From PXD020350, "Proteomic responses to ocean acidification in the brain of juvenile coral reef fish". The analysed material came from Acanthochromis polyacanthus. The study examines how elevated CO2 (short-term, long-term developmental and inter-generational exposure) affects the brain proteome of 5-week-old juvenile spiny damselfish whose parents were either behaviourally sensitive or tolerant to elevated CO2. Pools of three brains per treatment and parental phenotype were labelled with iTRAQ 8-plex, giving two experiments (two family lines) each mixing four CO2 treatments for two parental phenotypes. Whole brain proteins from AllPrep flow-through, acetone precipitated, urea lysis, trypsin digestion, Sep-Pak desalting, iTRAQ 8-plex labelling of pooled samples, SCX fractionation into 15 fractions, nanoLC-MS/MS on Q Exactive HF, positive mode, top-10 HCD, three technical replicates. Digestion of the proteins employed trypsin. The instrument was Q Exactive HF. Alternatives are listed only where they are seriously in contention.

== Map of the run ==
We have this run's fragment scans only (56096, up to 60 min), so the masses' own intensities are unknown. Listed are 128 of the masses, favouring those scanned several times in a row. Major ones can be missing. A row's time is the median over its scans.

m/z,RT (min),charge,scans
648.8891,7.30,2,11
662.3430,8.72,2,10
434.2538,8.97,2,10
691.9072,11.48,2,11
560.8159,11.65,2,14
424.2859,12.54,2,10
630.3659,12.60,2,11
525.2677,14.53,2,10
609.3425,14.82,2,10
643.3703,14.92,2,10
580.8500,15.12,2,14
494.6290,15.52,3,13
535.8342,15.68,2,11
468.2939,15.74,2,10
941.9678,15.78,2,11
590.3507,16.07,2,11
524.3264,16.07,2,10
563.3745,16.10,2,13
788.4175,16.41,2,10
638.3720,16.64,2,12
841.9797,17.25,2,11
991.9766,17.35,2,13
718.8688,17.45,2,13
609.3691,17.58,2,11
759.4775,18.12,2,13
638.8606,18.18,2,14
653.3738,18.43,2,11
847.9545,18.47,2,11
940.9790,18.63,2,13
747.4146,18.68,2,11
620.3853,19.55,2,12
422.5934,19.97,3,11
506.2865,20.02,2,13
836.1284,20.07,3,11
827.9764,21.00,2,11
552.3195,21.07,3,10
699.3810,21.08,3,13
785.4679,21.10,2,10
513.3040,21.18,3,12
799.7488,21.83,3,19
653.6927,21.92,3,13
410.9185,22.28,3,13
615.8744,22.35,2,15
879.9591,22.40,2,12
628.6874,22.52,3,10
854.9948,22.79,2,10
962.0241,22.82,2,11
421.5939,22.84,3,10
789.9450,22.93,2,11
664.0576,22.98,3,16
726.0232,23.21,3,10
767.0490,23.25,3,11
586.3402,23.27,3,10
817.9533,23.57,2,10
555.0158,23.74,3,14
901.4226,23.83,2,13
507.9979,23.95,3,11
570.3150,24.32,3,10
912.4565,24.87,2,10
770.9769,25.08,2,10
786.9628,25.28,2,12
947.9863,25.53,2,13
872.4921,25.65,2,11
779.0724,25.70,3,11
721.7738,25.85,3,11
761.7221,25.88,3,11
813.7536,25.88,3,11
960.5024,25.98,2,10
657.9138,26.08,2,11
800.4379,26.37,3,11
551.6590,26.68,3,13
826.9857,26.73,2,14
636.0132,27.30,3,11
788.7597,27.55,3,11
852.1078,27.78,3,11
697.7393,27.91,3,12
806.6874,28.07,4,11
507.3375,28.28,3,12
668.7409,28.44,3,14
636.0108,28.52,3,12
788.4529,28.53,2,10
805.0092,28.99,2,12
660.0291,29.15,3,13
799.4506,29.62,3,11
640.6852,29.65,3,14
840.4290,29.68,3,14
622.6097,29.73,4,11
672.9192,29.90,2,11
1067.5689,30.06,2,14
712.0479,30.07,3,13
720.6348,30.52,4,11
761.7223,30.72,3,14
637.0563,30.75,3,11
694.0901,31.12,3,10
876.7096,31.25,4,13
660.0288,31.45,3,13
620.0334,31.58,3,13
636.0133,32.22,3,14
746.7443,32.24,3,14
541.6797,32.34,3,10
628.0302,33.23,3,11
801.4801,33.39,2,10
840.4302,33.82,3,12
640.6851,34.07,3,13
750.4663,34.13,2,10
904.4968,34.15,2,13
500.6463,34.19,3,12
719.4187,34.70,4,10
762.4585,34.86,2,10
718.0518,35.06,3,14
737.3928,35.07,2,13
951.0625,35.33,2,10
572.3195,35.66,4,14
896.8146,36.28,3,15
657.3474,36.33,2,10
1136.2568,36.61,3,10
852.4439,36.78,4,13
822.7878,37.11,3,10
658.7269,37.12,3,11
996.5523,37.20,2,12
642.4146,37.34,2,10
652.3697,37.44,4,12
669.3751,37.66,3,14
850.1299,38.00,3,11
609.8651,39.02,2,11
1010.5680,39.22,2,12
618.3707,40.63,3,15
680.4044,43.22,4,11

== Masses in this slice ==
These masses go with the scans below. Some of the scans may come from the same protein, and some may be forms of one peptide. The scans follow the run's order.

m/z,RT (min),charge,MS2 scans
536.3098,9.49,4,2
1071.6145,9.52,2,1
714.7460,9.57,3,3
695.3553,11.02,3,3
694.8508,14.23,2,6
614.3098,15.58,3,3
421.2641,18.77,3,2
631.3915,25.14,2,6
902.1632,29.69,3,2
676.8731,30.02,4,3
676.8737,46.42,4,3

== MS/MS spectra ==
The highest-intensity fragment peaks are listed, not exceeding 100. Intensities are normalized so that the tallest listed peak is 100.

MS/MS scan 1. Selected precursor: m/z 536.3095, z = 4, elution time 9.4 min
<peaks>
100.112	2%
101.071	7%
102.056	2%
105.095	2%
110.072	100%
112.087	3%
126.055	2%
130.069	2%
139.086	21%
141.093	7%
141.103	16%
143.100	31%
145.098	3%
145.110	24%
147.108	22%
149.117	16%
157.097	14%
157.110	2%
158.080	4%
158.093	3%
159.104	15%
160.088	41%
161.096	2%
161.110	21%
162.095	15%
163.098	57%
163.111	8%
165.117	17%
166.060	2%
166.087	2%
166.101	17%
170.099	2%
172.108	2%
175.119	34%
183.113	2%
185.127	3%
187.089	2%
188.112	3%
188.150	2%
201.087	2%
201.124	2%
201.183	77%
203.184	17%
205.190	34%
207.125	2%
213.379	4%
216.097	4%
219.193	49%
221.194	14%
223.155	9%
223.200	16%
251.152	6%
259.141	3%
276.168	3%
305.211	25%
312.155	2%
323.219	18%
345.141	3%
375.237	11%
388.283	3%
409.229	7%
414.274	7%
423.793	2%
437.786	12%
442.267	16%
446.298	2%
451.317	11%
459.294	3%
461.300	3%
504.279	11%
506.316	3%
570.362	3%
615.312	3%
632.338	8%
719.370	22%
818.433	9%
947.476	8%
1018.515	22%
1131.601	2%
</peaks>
Fragment annotation:
175.119: y1 +R
276.168: y2 +T
375.237: y3 +V
504.279: y4 +E
632.338: y5 +Q
719.370: y6 +S
818.433: y7 +V
947.476: y8 +E
1018.515: y9 +A
1131.601: y10 +I
442.267: b1 +(itraq8)-H
437.786: b2++ +K(itraq8)
506.316: b3++ +H
157.110: y1-H2O
158.093: y1-NH3
259.141: y2-NH3
615.312: y5-NH3
414.274: a1
345.141: int SQE
101.071: Q immonium
102.056: E immonium
110.072: H immonium
112.087: R-NH3 immonium
305.211: intact tag
Candidates:
1) (itraq8)-HK(itraq8)HIAEVSQEVTR, probability 99%
Protein: Syntaxin-binding protein 1 (A0A3Q1FD72)

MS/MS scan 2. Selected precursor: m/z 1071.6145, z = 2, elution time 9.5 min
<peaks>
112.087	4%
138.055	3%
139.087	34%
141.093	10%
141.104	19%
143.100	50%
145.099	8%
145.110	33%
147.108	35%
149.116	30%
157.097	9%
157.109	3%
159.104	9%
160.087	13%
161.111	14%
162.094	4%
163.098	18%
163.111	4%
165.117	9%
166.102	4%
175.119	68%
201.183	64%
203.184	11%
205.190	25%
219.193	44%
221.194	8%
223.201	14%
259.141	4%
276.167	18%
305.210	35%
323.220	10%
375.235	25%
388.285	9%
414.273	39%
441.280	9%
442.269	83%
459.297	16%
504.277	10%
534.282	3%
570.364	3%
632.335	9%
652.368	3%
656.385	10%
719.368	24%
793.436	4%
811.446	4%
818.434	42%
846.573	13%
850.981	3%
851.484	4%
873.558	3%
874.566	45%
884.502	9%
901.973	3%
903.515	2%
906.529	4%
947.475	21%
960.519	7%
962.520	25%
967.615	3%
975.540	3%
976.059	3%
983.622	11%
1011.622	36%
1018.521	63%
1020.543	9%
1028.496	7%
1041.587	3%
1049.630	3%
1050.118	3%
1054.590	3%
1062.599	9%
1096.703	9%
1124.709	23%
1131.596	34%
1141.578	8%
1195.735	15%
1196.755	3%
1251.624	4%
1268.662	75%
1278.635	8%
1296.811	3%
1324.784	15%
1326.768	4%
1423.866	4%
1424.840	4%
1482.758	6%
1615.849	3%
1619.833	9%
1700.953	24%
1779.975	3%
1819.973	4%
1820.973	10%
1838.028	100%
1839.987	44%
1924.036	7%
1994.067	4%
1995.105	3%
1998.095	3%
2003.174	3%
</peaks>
The same neutral mass as scan 1, at another charge and at about the same time. Recurring here: scan 1's y3, y4, y5, y6, y7, y8, y9 and y10.
Fragment annotation:
175.119: y1 +R
276.167: y2 +T
375.235: y3 +V
504.277: y4 +E
632.335: y5 +Q
719.368: y6 +S
818.434: y7 +V
947.475: y8 +E
1018.521: y9 +A
1131.596: y10 +I
1268.662: y11 +H
1700.953: y12 +K(itraq8)
850.981: y12++
442.269: b1 +(itraq8)-H
874.566: b2 +K(itraq8)
1011.622: b3 +H
1124.709: b4 +I
1195.735: b5 +A
1324.784: b6 +E
1423.866: b7 +V
884.502: b10++ +SQE
157.109: y1-H2O
259.141: y2-NH3
1251.624: y11-NH3
975.540: b12-H2O++
976.059: b12-NH3++
414.273: a1
846.573: a2
983.622: a3
1062.599: precursor-H2O++
570.364: int K(itraq8)H
112.087: R-NH3 immonium
305.210: intact tag
851.484: y12++ iso1
Candidates:
1) (itraq8)-HK(itraq8)HIAEVSQEVTR, probability 99%
Protein: Syntaxin-binding protein 1 (A0A3Q1FD72)

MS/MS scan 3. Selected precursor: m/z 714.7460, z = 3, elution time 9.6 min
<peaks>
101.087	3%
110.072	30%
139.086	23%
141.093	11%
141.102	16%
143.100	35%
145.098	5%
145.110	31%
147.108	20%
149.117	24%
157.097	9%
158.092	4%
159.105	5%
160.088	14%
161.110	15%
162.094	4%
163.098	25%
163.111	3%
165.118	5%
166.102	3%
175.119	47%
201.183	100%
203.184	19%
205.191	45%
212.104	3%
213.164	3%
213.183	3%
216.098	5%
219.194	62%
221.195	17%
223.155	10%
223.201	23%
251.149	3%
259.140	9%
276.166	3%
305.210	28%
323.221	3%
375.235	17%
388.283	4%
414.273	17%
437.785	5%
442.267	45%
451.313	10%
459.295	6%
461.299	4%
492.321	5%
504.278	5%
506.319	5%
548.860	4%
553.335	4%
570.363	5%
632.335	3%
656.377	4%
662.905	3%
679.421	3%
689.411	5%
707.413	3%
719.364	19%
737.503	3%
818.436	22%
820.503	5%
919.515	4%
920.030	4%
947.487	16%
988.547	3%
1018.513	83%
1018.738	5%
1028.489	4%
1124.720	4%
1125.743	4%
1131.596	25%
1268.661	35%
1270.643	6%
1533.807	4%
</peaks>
The same neutral mass as scan 2, at another charge and at about the same time. Shared peaks include scan 2's y4, y5, y6, y7, y8, y9, y10 and y11.
Fragment annotation:
175.119: y1 +R
276.166: y2 +T
375.235: y3 +V
504.278: y4 +E
632.335: y5 +Q
719.364: y6 +S
818.436: y7 +V
947.487: y8 +E
1018.513: y9 +A
1131.596: y10 +I
1268.661: y11 +H
442.267: b1 +(itraq8)-H
437.785: b2++ +K(itraq8)
506.319: b3++ +H
1124.720: b4 +I
662.905: b6++ +AE
158.092: y1-NH3
259.140: y2-NH3
414.273: a1
110.072: H immonium
305.210: intact tag
Candidates:
1) (itraq8)-HK(itraq8)HIAEVSQEVTR, probability 99%
Protein: Syntaxin-binding protein 1 (A0A3Q1FD72)

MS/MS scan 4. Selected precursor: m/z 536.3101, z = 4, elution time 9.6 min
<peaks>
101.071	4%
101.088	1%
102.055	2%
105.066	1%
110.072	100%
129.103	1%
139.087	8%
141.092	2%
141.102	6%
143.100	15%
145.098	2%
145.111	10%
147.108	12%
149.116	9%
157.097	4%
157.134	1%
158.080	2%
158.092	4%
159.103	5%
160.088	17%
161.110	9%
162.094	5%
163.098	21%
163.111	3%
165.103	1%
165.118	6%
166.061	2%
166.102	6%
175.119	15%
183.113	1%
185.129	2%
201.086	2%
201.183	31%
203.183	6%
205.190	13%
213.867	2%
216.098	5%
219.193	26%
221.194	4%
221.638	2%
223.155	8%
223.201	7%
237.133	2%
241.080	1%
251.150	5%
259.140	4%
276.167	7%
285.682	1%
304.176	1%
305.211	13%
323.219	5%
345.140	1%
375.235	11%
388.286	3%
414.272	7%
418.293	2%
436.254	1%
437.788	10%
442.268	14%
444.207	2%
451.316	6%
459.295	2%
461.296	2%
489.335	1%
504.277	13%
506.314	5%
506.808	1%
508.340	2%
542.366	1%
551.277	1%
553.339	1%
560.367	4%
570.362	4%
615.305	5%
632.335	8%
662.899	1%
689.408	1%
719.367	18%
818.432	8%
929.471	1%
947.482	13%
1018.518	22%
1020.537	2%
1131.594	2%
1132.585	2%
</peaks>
Same precursor as scan 1 and at about the same time. The peaks in common include scan 1's y3, y4, y5, y6, y7, y8, y9 and y10.
Fragment annotation:
175.119: y1 +R
276.167: y2 +T
375.235: y3 +V
504.277: y4 +E
632.335: y5 +Q
719.367: y6 +S
818.432: y7 +V
947.482: y8 +E
1018.518: y9 +A
1131.594: y10 +I
442.268: b1 +(itraq8)-H
221.638: b1++
437.788: b2++ +K(itraq8)
506.314: b3++ +H
662.899: b6++ +IAE
158.092: y1-NH3
259.140: y2-NH3
615.305: y5-NH3
929.471: y8-H2O
414.272: a1
157.134: int IA-CO
185.129: int IA
201.086: int AE
216.098: int SQ
223.155: int HI-CO
251.150: int HI
345.140: int SQE
444.207: int EVSQ
570.362: int K(itraq8)H
101.071: Q immonium
102.055: E immonium
110.072: H immonium
305.211: intact tag
Candidates:
1) (itraq8)-HK(itraq8)HIAEVSQEVTR, probability 99%
Protein: Syntaxin-binding protein 1 (A0A3Q1FD72)

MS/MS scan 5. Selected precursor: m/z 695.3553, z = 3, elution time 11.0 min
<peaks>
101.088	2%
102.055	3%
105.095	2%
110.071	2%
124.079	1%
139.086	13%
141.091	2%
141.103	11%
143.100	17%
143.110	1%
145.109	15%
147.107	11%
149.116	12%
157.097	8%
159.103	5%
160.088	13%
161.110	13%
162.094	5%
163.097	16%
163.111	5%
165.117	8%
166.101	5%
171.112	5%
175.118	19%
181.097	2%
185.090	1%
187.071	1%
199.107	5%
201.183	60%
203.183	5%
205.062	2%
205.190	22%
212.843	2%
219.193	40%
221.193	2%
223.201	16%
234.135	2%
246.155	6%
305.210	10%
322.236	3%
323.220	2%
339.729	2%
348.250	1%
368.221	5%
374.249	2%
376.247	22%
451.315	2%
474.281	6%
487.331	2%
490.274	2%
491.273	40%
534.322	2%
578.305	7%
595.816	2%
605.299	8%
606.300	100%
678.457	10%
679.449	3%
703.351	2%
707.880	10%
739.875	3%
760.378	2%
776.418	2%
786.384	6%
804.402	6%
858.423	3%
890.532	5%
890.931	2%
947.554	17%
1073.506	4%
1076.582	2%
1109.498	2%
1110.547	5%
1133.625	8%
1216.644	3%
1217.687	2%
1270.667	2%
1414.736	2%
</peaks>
Fragment annotation:
175.118: y1 +R
246.155: y2 +A
678.457: y3 +K(itraq8)
339.729: y3++
890.532: y5 +PD
947.554: y6 +G
474.281: y6++
1076.582: y7 +E
1133.625: y8 +G
739.875: y11++ +PTM(ox)
376.247: b1 +(itraq8)-A
491.273: b2 +D
606.300: b3 +D
703.351: b4 +P
804.402: b5 +T
707.880: y11-CH4SO++
786.384: b5-H2O
1073.506: b8-CH4SO
348.250: a1
578.305: a3
102.055: E immonium
305.210: intact tag
Candidates:
1) (itraq8)-ADDPTM(ox)GEGPDK(itraq8)AR, probability 99%
Protein: Syntaxin-binding protein 1 (A0A3Q1FD72)

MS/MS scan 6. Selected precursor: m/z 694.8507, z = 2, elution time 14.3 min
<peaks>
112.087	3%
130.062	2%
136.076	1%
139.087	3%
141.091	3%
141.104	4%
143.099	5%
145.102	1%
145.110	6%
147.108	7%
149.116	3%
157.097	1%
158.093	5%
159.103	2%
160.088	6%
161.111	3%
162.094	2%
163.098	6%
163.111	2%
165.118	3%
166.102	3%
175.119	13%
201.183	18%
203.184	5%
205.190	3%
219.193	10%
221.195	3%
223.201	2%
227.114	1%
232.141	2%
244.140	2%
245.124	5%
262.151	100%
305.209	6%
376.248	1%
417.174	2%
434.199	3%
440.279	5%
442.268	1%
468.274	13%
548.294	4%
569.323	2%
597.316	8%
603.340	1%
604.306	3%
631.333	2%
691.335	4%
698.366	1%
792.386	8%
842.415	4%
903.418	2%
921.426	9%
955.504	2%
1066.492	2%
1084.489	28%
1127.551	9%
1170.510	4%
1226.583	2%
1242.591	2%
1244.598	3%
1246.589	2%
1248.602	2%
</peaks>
Fragment annotation:
175.119: y1 +R
262.151: y2 +S
434.199: y4 +GD
604.306: y6 +GI
691.335: y7 +S
792.386: y8 +T
921.426: y9 +E
468.274: b1 +(itraq8)-Y
597.316: b2 +E
698.366: b3 +T
842.415: b5 +SG
955.504: b6 +I
1127.551: b8 +GD
158.093: y1-NH3
244.140: y2-H2O
245.124: y2-NH3
417.174: y4-NH3
903.418: y9-H2O
440.279: a1
569.323: a2
112.087: R-NH3 immonium
136.076: Y immonium
Candidates:
1) (itraq8)-YETSGIGDSR, probability 99%
Protein: Syntaxin-binding protein 1 (A0A3Q1FD72)

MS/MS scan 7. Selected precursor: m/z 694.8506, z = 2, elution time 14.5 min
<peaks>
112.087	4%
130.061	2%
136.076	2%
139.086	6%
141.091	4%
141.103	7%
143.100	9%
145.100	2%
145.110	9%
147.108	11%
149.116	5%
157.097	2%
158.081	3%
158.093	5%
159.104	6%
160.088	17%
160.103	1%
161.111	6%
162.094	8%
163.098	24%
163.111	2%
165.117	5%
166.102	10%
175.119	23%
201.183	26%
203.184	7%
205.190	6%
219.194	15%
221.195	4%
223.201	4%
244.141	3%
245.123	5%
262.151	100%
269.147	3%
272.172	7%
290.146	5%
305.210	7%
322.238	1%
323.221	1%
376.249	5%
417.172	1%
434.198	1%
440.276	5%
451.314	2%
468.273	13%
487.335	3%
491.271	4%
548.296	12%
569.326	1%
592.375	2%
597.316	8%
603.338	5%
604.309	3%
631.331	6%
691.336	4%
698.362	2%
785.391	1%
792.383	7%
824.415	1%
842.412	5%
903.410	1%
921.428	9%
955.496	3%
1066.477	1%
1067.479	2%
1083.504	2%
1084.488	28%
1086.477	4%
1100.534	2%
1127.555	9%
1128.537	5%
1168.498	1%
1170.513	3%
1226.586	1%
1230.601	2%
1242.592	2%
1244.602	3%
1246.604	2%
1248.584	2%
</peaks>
Same precursor as scan 6 and at about the same time. Shared peaks include that scan's b8, y1, y2, y4, y6, y7, y8 and y9.
Fragment annotation:
175.119: y1 +R
262.151: y2 +S
434.198: y4 +GD
604.309: y6 +GI
691.336: y7 +S
792.383: y8 +T
921.428: y9 +E
468.273: b1 +(itraq8)-Y
597.316: b2 +E
698.362: b3 +T
785.391: b4 +S
842.412: b5 +G
955.496: b6 +I
1127.555: b8 +GD
158.093: y1-NH3
244.141: y2-H2O
245.123: y2-NH3
417.172: y4-NH3
903.410: y9-H2O
824.415: b5-H2O
440.276: a1
569.326: a2
112.087: R-NH3 immonium
136.076: Y immonium
305.210: intact tag
Candidates:
1) (itraq8)-YETSGIGDSR, probability 99%
Protein: Syntaxin-binding protein 1 (A0A3Q1FD72)

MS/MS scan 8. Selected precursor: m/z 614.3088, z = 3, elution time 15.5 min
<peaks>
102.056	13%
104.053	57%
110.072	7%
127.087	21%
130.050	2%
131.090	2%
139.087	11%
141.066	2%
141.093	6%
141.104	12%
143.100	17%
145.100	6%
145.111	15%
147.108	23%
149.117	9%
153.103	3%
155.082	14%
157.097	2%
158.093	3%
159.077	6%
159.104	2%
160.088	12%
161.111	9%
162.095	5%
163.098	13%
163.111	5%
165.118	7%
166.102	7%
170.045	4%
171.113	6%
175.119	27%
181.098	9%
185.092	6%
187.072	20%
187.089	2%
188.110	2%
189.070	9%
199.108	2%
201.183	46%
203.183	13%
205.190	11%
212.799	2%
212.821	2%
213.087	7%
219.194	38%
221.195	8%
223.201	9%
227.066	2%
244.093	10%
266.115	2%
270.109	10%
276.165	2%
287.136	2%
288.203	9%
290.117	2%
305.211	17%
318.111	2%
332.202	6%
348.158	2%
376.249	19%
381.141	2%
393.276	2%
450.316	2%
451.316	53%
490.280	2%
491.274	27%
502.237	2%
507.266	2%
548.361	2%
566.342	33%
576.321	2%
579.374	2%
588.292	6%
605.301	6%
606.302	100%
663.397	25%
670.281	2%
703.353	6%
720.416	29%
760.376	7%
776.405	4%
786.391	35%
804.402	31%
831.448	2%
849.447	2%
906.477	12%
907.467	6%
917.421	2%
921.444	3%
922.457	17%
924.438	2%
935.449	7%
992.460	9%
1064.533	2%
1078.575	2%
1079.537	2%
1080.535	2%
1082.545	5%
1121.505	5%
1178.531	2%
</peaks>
Relative to scan 5, this peptide measures about 243.14 Da lighter. The peaks in common include that scan's b1, b2, b3, b4 and b5.
Fragment annotation:
451.316: y1 +K(itraq8)
566.342: y2 +D
663.397: y3 +P
332.202: y3++
720.416: y4 +G
906.477: y6 +GE
376.249: b1 +(itraq8)-A
491.274: b2 +D
606.302: b3 +D
703.353: b4 +P
804.402: b5 +T
935.449: b6 +M
992.460: b7 +G
1121.505: b8 +E
1178.531: b9 +G
831.448: y5-H2O
588.292: b3-H2O
786.391: b5-H2O
917.421: b6-H2O
776.405: a5
127.087: int GP-CO
155.082: int GP
159.077: int GE-CO
171.113: int PT-CO
181.098: int PT-H2O
185.092: int DP-CO
187.072: int GE
189.070: int MG
199.108: int PT
213.087: int DP
244.093: int GEG
270.109: int GPD
290.117: int TMG
318.111: int MGE
102.056: E immonium
104.053: M immonium
305.211: intact tag
Candidates:
1) (itraq8)-ADDPTMGEGPDK(itraq8), probability 99%
Protein: Syntaxin-binding protein 1 (A0A3Q1FD72)

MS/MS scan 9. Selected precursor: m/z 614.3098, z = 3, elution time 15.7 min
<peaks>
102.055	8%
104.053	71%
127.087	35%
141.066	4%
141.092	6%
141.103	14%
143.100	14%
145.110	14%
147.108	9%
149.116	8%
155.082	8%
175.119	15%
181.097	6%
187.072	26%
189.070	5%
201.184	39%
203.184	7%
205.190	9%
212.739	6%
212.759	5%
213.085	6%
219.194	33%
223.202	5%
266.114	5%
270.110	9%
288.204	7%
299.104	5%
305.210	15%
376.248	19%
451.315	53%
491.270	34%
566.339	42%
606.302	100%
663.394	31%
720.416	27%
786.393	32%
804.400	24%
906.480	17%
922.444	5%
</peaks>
Same precursor as scan 8 and at about the same time. Shared peaks include that scan's b2, b3, b5, y1, y2, y3, y4 and y6.
Fragment annotation:
451.315: y1 +K(itraq8)
566.339: y2 +D
663.394: y3 +P
720.416: y4 +G
906.480: y6 +GE
376.248: b1 +(itraq8)-A
491.270: b2 +D
606.302: b3 +D
804.400: b5 +PT
786.393: b5-H2O
127.087: int GP-CO
155.082: int GP
187.072: int GE
189.070: int MG
213.085: int DP
270.110: int GPD
102.055: E immonium
104.053: M immonium
305.210: intact tag
Candidates:
1) (itraq8)-ADDPTMGEGPDK(itraq8), probability 99%
Protein: Syntaxin-binding protein 1 (A0A3Q1FD72)

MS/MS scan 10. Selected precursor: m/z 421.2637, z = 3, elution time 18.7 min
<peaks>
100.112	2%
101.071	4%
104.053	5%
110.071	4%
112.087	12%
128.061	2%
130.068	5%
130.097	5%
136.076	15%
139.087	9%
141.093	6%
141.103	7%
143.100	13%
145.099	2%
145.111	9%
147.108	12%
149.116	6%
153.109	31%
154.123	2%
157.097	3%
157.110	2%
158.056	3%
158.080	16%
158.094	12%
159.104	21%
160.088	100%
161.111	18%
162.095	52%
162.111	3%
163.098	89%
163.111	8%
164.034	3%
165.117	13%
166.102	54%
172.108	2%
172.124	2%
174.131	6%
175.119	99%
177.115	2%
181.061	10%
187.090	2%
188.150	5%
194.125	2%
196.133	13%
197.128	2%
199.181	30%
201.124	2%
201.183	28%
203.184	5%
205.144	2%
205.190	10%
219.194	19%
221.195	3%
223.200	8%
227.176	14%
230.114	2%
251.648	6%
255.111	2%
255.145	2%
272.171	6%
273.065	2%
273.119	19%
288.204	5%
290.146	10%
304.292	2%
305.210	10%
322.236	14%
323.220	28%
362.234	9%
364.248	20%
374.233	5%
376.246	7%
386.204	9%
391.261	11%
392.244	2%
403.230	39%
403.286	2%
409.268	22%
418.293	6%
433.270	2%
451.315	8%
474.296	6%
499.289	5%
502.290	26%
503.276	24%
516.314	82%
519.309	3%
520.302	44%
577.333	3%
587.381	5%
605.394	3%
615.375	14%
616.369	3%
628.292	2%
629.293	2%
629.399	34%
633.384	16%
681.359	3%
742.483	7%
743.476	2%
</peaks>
Fragment annotation:
175.119: y1 +R
290.146: y2 +D
403.230: y3 +L
516.314: y4 +I
629.399: y5 +I
742.483: y6 +L
392.244: b1 +(itraq8)-S
520.302: b2 +Q
633.384: b3 +L
157.110: y1-H2O
158.094: y1-NH3
273.119: y2-NH3
386.204: y3-NH3
499.289: y4-NH3
502.290: b2-H2O
503.276: b2-NH3
615.375: b3-H2O
364.248: a1
605.394: a3
101.071: Q immonium
112.087: R-NH3 immonium
305.210: intact tag
Candidates:
1) (itraq8)-SQLIILDR, probability 99%
Protein: Syntaxin-binding protein 1 (A0A3Q1FD72)

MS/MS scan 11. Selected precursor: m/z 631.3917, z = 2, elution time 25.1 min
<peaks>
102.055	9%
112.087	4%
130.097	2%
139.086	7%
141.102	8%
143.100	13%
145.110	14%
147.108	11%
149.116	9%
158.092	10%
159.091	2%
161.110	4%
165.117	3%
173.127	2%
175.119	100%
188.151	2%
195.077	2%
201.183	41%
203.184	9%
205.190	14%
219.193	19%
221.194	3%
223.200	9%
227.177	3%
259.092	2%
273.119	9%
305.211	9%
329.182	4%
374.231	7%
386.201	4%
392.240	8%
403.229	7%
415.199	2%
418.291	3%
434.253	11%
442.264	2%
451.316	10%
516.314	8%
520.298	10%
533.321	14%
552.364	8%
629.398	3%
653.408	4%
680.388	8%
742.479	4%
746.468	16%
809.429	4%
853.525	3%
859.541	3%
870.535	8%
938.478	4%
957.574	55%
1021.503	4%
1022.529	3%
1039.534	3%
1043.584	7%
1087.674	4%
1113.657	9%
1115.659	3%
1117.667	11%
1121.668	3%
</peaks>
Same neutral mass as scan 10, at another charge, but 6 min later. The peaks in common include that scan's b1, b2, y1, y3, y4, y5 and y6.
Fragment annotation:
175.119: y1 +R
403.229: y3 +LD
516.314: y4 +I
629.398: y5 +I
742.479: y6 +L
870.535: y7 +Q
392.240: b1 +(itraq8)-S
520.298: b2 +Q
746.468: b4 +LI
859.541: b5 +I
1087.674: b7 +LD
158.092: y1-NH3
273.119: y2-NH3
386.201: y3-NH3
853.525: y7-NH3
112.087: R-NH3 immonium
305.211: intact tag
Candidates:
1) (itraq8)-SQLIILDR, probability 99%
Protein: Syntaxin-binding protein 1 (A0A3Q1FD72)
Apparently also in the isolation window: (itraq8)-EVFEETVVTTK(itraq8) (3+), giving y1 451.316, b2 533.321, y2 552.364, y3 653.408, b3 680.388, b4 809.429, b5 938.478

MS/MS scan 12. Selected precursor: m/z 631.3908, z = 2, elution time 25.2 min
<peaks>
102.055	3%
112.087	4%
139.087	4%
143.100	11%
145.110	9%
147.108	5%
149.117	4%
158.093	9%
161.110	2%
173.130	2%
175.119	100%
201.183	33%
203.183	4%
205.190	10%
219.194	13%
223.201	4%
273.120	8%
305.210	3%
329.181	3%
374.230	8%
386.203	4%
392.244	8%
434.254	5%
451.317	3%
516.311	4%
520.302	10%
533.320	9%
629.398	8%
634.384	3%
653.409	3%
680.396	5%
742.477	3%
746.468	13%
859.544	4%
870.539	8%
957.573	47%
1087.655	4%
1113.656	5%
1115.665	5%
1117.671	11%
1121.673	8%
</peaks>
The same precursor as scan 11 and at about the same time. Shared peaks include scan 11's b4, b5, b7, y1, y4, y5, y6 and y7.
Fragment annotation:
175.119: y1 +R
516.311: y4 +ILD
629.398: y5 +I
742.477: y6 +L
870.539: y7 +Q
392.244: b1 +(itraq8)-S
520.302: b2 +Q
746.468: b4 +LI
859.544: b5 +I
1087.655: b7 +LD
158.093: y1-NH3
273.120: y2-NH3
386.203: y3-NH3
112.087: R-NH3 immonium
305.210: intact tag
Candidates:
1) (itraq8)-SQLIILDR, probability 99%
Protein: Syntaxin-binding protein 1 (A0A3Q1FD72)

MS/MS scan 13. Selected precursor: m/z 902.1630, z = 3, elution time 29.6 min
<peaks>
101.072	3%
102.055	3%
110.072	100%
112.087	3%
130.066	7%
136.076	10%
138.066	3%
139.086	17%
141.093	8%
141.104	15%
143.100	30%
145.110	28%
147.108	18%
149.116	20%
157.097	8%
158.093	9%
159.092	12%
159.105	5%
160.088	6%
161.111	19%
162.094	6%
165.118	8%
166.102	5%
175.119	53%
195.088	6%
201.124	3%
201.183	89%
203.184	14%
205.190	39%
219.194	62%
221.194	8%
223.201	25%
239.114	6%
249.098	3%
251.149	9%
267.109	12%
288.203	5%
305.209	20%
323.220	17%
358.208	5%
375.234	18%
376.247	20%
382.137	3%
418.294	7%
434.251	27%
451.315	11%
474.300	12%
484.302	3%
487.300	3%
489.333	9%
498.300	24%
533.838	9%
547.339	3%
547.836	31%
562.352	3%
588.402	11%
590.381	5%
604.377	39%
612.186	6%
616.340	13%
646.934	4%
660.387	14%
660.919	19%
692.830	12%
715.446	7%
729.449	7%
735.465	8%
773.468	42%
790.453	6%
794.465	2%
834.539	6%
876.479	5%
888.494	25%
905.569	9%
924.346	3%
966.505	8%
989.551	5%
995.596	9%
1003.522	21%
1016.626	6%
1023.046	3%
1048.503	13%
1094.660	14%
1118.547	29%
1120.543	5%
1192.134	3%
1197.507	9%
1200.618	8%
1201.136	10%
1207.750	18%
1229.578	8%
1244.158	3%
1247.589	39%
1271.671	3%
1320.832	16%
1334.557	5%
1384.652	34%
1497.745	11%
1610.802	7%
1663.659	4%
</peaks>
Fragment annotation:
175.119: y1 +R
288.203: y2 +L
375.234: y3 +S
474.300: y4 +V
660.387: y5 +W
773.468: y6 +L
888.494: y7 +D
1003.522: y8 +D
1118.547: y9 +D
1247.589: y10 +E
1384.652: y11 +H
692.830: y11++
1497.745: y12 +L
1610.802: y13 +L
434.251: b1 +(itraq8)-E
995.596: b3 +K(itraq8)E
498.300: b3++
1094.660: b4 +V
547.836: b4++
1207.750: b5 +L
604.377: b5++
1320.832: b6 +L
660.919: b6++
729.449: b7++ +H
966.505: b11++
1023.046: b12++ +L
158.093: y1-NH3
358.208: y3-NH3
1229.578: y10-H2O
1200.618: b15-NH3++
201.124: int SL
239.114: int HE-CO
249.098: int HE-H2O
251.149: int LH
267.109: int HE
382.137: int HED
562.352: int K(itraq8)E
102.055: E immonium
110.072: H immonium
112.087: R-NH3 immonium
159.092: W immonium
305.209: intact tag
Candidates:
1) (itraq8)-EK(itraq8)EVLLHEDDDLWVSLR, probability 99%
Protein: Syntaxin-binding protein 1 (A0A3Q1FD72)

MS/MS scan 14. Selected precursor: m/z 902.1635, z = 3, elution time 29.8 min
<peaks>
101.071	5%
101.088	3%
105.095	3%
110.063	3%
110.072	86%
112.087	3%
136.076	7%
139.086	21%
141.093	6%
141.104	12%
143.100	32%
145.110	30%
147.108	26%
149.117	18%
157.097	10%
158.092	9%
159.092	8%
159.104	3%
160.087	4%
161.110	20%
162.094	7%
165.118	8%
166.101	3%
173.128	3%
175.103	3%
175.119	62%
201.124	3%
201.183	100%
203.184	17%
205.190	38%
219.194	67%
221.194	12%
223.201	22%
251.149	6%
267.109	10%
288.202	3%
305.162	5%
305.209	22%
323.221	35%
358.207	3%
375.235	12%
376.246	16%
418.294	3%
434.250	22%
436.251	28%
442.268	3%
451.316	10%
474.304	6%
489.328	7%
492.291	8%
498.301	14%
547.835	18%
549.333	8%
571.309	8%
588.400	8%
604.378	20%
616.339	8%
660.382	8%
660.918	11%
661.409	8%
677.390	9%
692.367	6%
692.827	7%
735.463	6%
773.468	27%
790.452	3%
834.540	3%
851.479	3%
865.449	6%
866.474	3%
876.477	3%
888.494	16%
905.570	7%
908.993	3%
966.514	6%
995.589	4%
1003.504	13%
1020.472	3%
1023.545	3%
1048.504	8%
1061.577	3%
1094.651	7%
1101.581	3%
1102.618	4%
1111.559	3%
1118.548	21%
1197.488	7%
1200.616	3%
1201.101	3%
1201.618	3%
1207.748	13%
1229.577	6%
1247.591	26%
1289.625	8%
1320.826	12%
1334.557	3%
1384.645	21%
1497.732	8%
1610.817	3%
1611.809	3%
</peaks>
The same precursor as scan 13 and at about the same time. The peaks in common include that scan's y6, y7, y9, y10, y11, y11++, y12 and y13.
Fragment annotation:
175.119: y1 +R
288.202: y2 +L
375.235: y3 +S
474.304: y4 +V
660.382: y5 +W
773.468: y6 +L
888.494: y7 +D
1118.548: y9 +DD
1247.591: y10 +E
1384.645: y11 +H
692.827: y11++
1497.732: y12 +L
1610.817: y13 +L
434.250: b1 +(itraq8)-E
995.589: b3 +K(itraq8)E
498.301: b3++
1094.651: b4 +V
547.835: b4++
1207.748: b5 +L
604.378: b5++
1320.826: b6 +L
660.918: b6++
851.479: b9++ +HED
908.993: b10++ +D
966.514: b11++ +D
158.092: y1-NH3
358.207: y3-NH3
1229.577: y10-H2O
1200.616: b15-NH3++
110.072: H immonium
112.087: R-NH3 immonium
159.092: W immonium
305.209: intact tag
1611.809: y13 iso1
Candidates:
1) (itraq8)-EK(itraq8)EVLLHEDDDLWVSLR, probability 99%
Protein: Syntaxin-binding protein 1 (A0A3Q1FD72)

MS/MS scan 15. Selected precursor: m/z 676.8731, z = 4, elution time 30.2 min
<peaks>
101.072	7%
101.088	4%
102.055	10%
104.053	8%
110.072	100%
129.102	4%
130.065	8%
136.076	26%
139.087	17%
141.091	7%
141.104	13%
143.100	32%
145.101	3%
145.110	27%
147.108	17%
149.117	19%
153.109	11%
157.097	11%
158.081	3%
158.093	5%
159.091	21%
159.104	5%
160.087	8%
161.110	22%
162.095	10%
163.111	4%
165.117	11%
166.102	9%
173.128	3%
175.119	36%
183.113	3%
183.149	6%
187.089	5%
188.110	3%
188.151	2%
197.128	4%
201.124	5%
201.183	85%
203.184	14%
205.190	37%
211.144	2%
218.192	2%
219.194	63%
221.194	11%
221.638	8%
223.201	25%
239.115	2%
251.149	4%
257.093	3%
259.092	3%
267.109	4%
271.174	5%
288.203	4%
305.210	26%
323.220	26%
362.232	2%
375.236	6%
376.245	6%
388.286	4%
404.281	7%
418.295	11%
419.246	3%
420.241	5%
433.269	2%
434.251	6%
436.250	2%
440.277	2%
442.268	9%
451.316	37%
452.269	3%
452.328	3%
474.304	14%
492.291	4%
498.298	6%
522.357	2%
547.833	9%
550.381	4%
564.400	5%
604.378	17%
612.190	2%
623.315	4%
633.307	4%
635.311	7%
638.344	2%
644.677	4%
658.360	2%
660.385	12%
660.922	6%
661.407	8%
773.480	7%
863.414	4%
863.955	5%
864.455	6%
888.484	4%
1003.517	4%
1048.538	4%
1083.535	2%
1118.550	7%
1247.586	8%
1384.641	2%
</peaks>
Same neutral mass as scan 13, in a different charge state. Shared peaks include scan 13's y4, y5, y6, y7, y8, y9, y10 and y11.
Fragment annotation:
175.119: y1 +R
288.203: y2 +L
375.236: y3 +S
474.304: y4 +V
660.385: y5 +W
773.480: y6 +L
888.484: y7 +D
1003.517: y8 +D
1118.550: y9 +D
1247.586: y10 +E
1384.641: y11 +H
434.251: b1 +(itraq8)-E
498.298: b3++ +K(itraq8)E
547.833: b4++ +V
604.378: b5++ +L
660.922: b6++ +L
644.677: b11+++
158.093: y1-NH3
271.174: y2-NH3
102.055: E immonium
110.072: H immonium
159.091: W immonium
Candidates:
1) (itraq8)-EK(itraq8)EVLLHEDDDLWVSLR, probability 99%
Protein: Syntaxin-binding protein 1 (A0A3Q1FD72)

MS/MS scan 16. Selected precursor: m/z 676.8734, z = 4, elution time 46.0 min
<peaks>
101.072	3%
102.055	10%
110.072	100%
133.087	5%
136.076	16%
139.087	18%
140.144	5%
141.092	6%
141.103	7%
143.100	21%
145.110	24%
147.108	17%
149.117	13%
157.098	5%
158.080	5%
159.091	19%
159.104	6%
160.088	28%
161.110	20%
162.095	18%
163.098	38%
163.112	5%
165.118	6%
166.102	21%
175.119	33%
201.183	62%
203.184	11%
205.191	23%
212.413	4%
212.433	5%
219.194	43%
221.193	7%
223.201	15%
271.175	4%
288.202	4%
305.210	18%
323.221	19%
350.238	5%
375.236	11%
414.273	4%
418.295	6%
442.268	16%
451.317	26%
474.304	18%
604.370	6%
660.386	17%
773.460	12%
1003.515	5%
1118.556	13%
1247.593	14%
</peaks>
The same precursor as scan 15, but 16 min later. Recurring here: scan 15's y1, y2, y3, y4, y5, y8, y9 and y10.
Fragment annotation:
175.119: y1 +R
288.202: y2 +L
375.236: y3 +S
474.304: y4 +V
660.386: y5 +W
773.460: y6 +L
1003.515: y8 +DD
1118.556: y9 +D
1247.593: y10 +E
604.370: b5++
271.175: y2-NH3
102.055: E immonium
110.072: H immonium
159.091: W immonium
Candidates:
1) (itraq8)-EK(itraq8)EVLLHEDDDLWVSLR, probability 99%
Protein: Syntaxin-binding protein 1 (A0A3Q1FD72)

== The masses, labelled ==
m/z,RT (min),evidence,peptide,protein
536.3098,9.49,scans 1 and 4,(itraq8)-HK(itraq8)HIAEVSQEVTR,Syntaxin-binding protein 1 (A0A3Q1FD72)
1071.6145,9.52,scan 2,(itraq8)-HK(itraq8)HIAEVSQEVTR,Syntaxin-binding protein 1 (A0A3Q1FD72)
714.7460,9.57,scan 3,(itraq8)-HK(itraq8)HIAEVSQEVTR,Syntaxin-binding protein 1 (A0A3Q1FD72)
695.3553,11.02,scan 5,(itraq8)-ADDPTM(ox)GEGPDK(itraq8)AR,Syntaxin-binding protein 1 (A0A3Q1FD72)
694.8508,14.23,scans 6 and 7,(itraq8)-YETSGIGDSR,Syntaxin-binding protein 1 (A0A3Q1FD72)
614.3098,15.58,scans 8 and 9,(itraq8)-ADDPTMGEGPDK(itraq8),Syntaxin-binding protein 1 (A0A3Q1FD72)
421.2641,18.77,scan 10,(itraq8)-SQLIILDR,Syntaxin-binding protein 1 (A0A3Q1FD72)
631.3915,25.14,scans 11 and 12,(itraq8)-SQLIILDR,Syntaxin-binding protein 1 (A0A3Q1FD72)
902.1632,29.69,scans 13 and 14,(itraq8)-EK(itraq8)EVLLHEDDDLWVSLR,Syntaxin-binding protein 1 (A0A3Q1FD72)
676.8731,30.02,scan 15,(itraq8)-EK(itraq8)EVLLHEDDDLWVSLR,Syntaxin-binding protein 1 (A0A3Q1FD72)
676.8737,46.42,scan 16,(itraq8)-EK(itraq8)EVLLHEDDDLWVSLR,Syntaxin-binding protein 1 (A0A3Q1FD72)

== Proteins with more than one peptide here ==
- Scans 1, 2, 3, 4, 5, 6, 7, 8, 9, 10, 11, 12, 13, 14, 15 and 16: 6 peptides of Syntaxin-binding protein 1 (A0A3Q1FD72). These scans cover residues 214-235 and 266-305 of its 603 residues.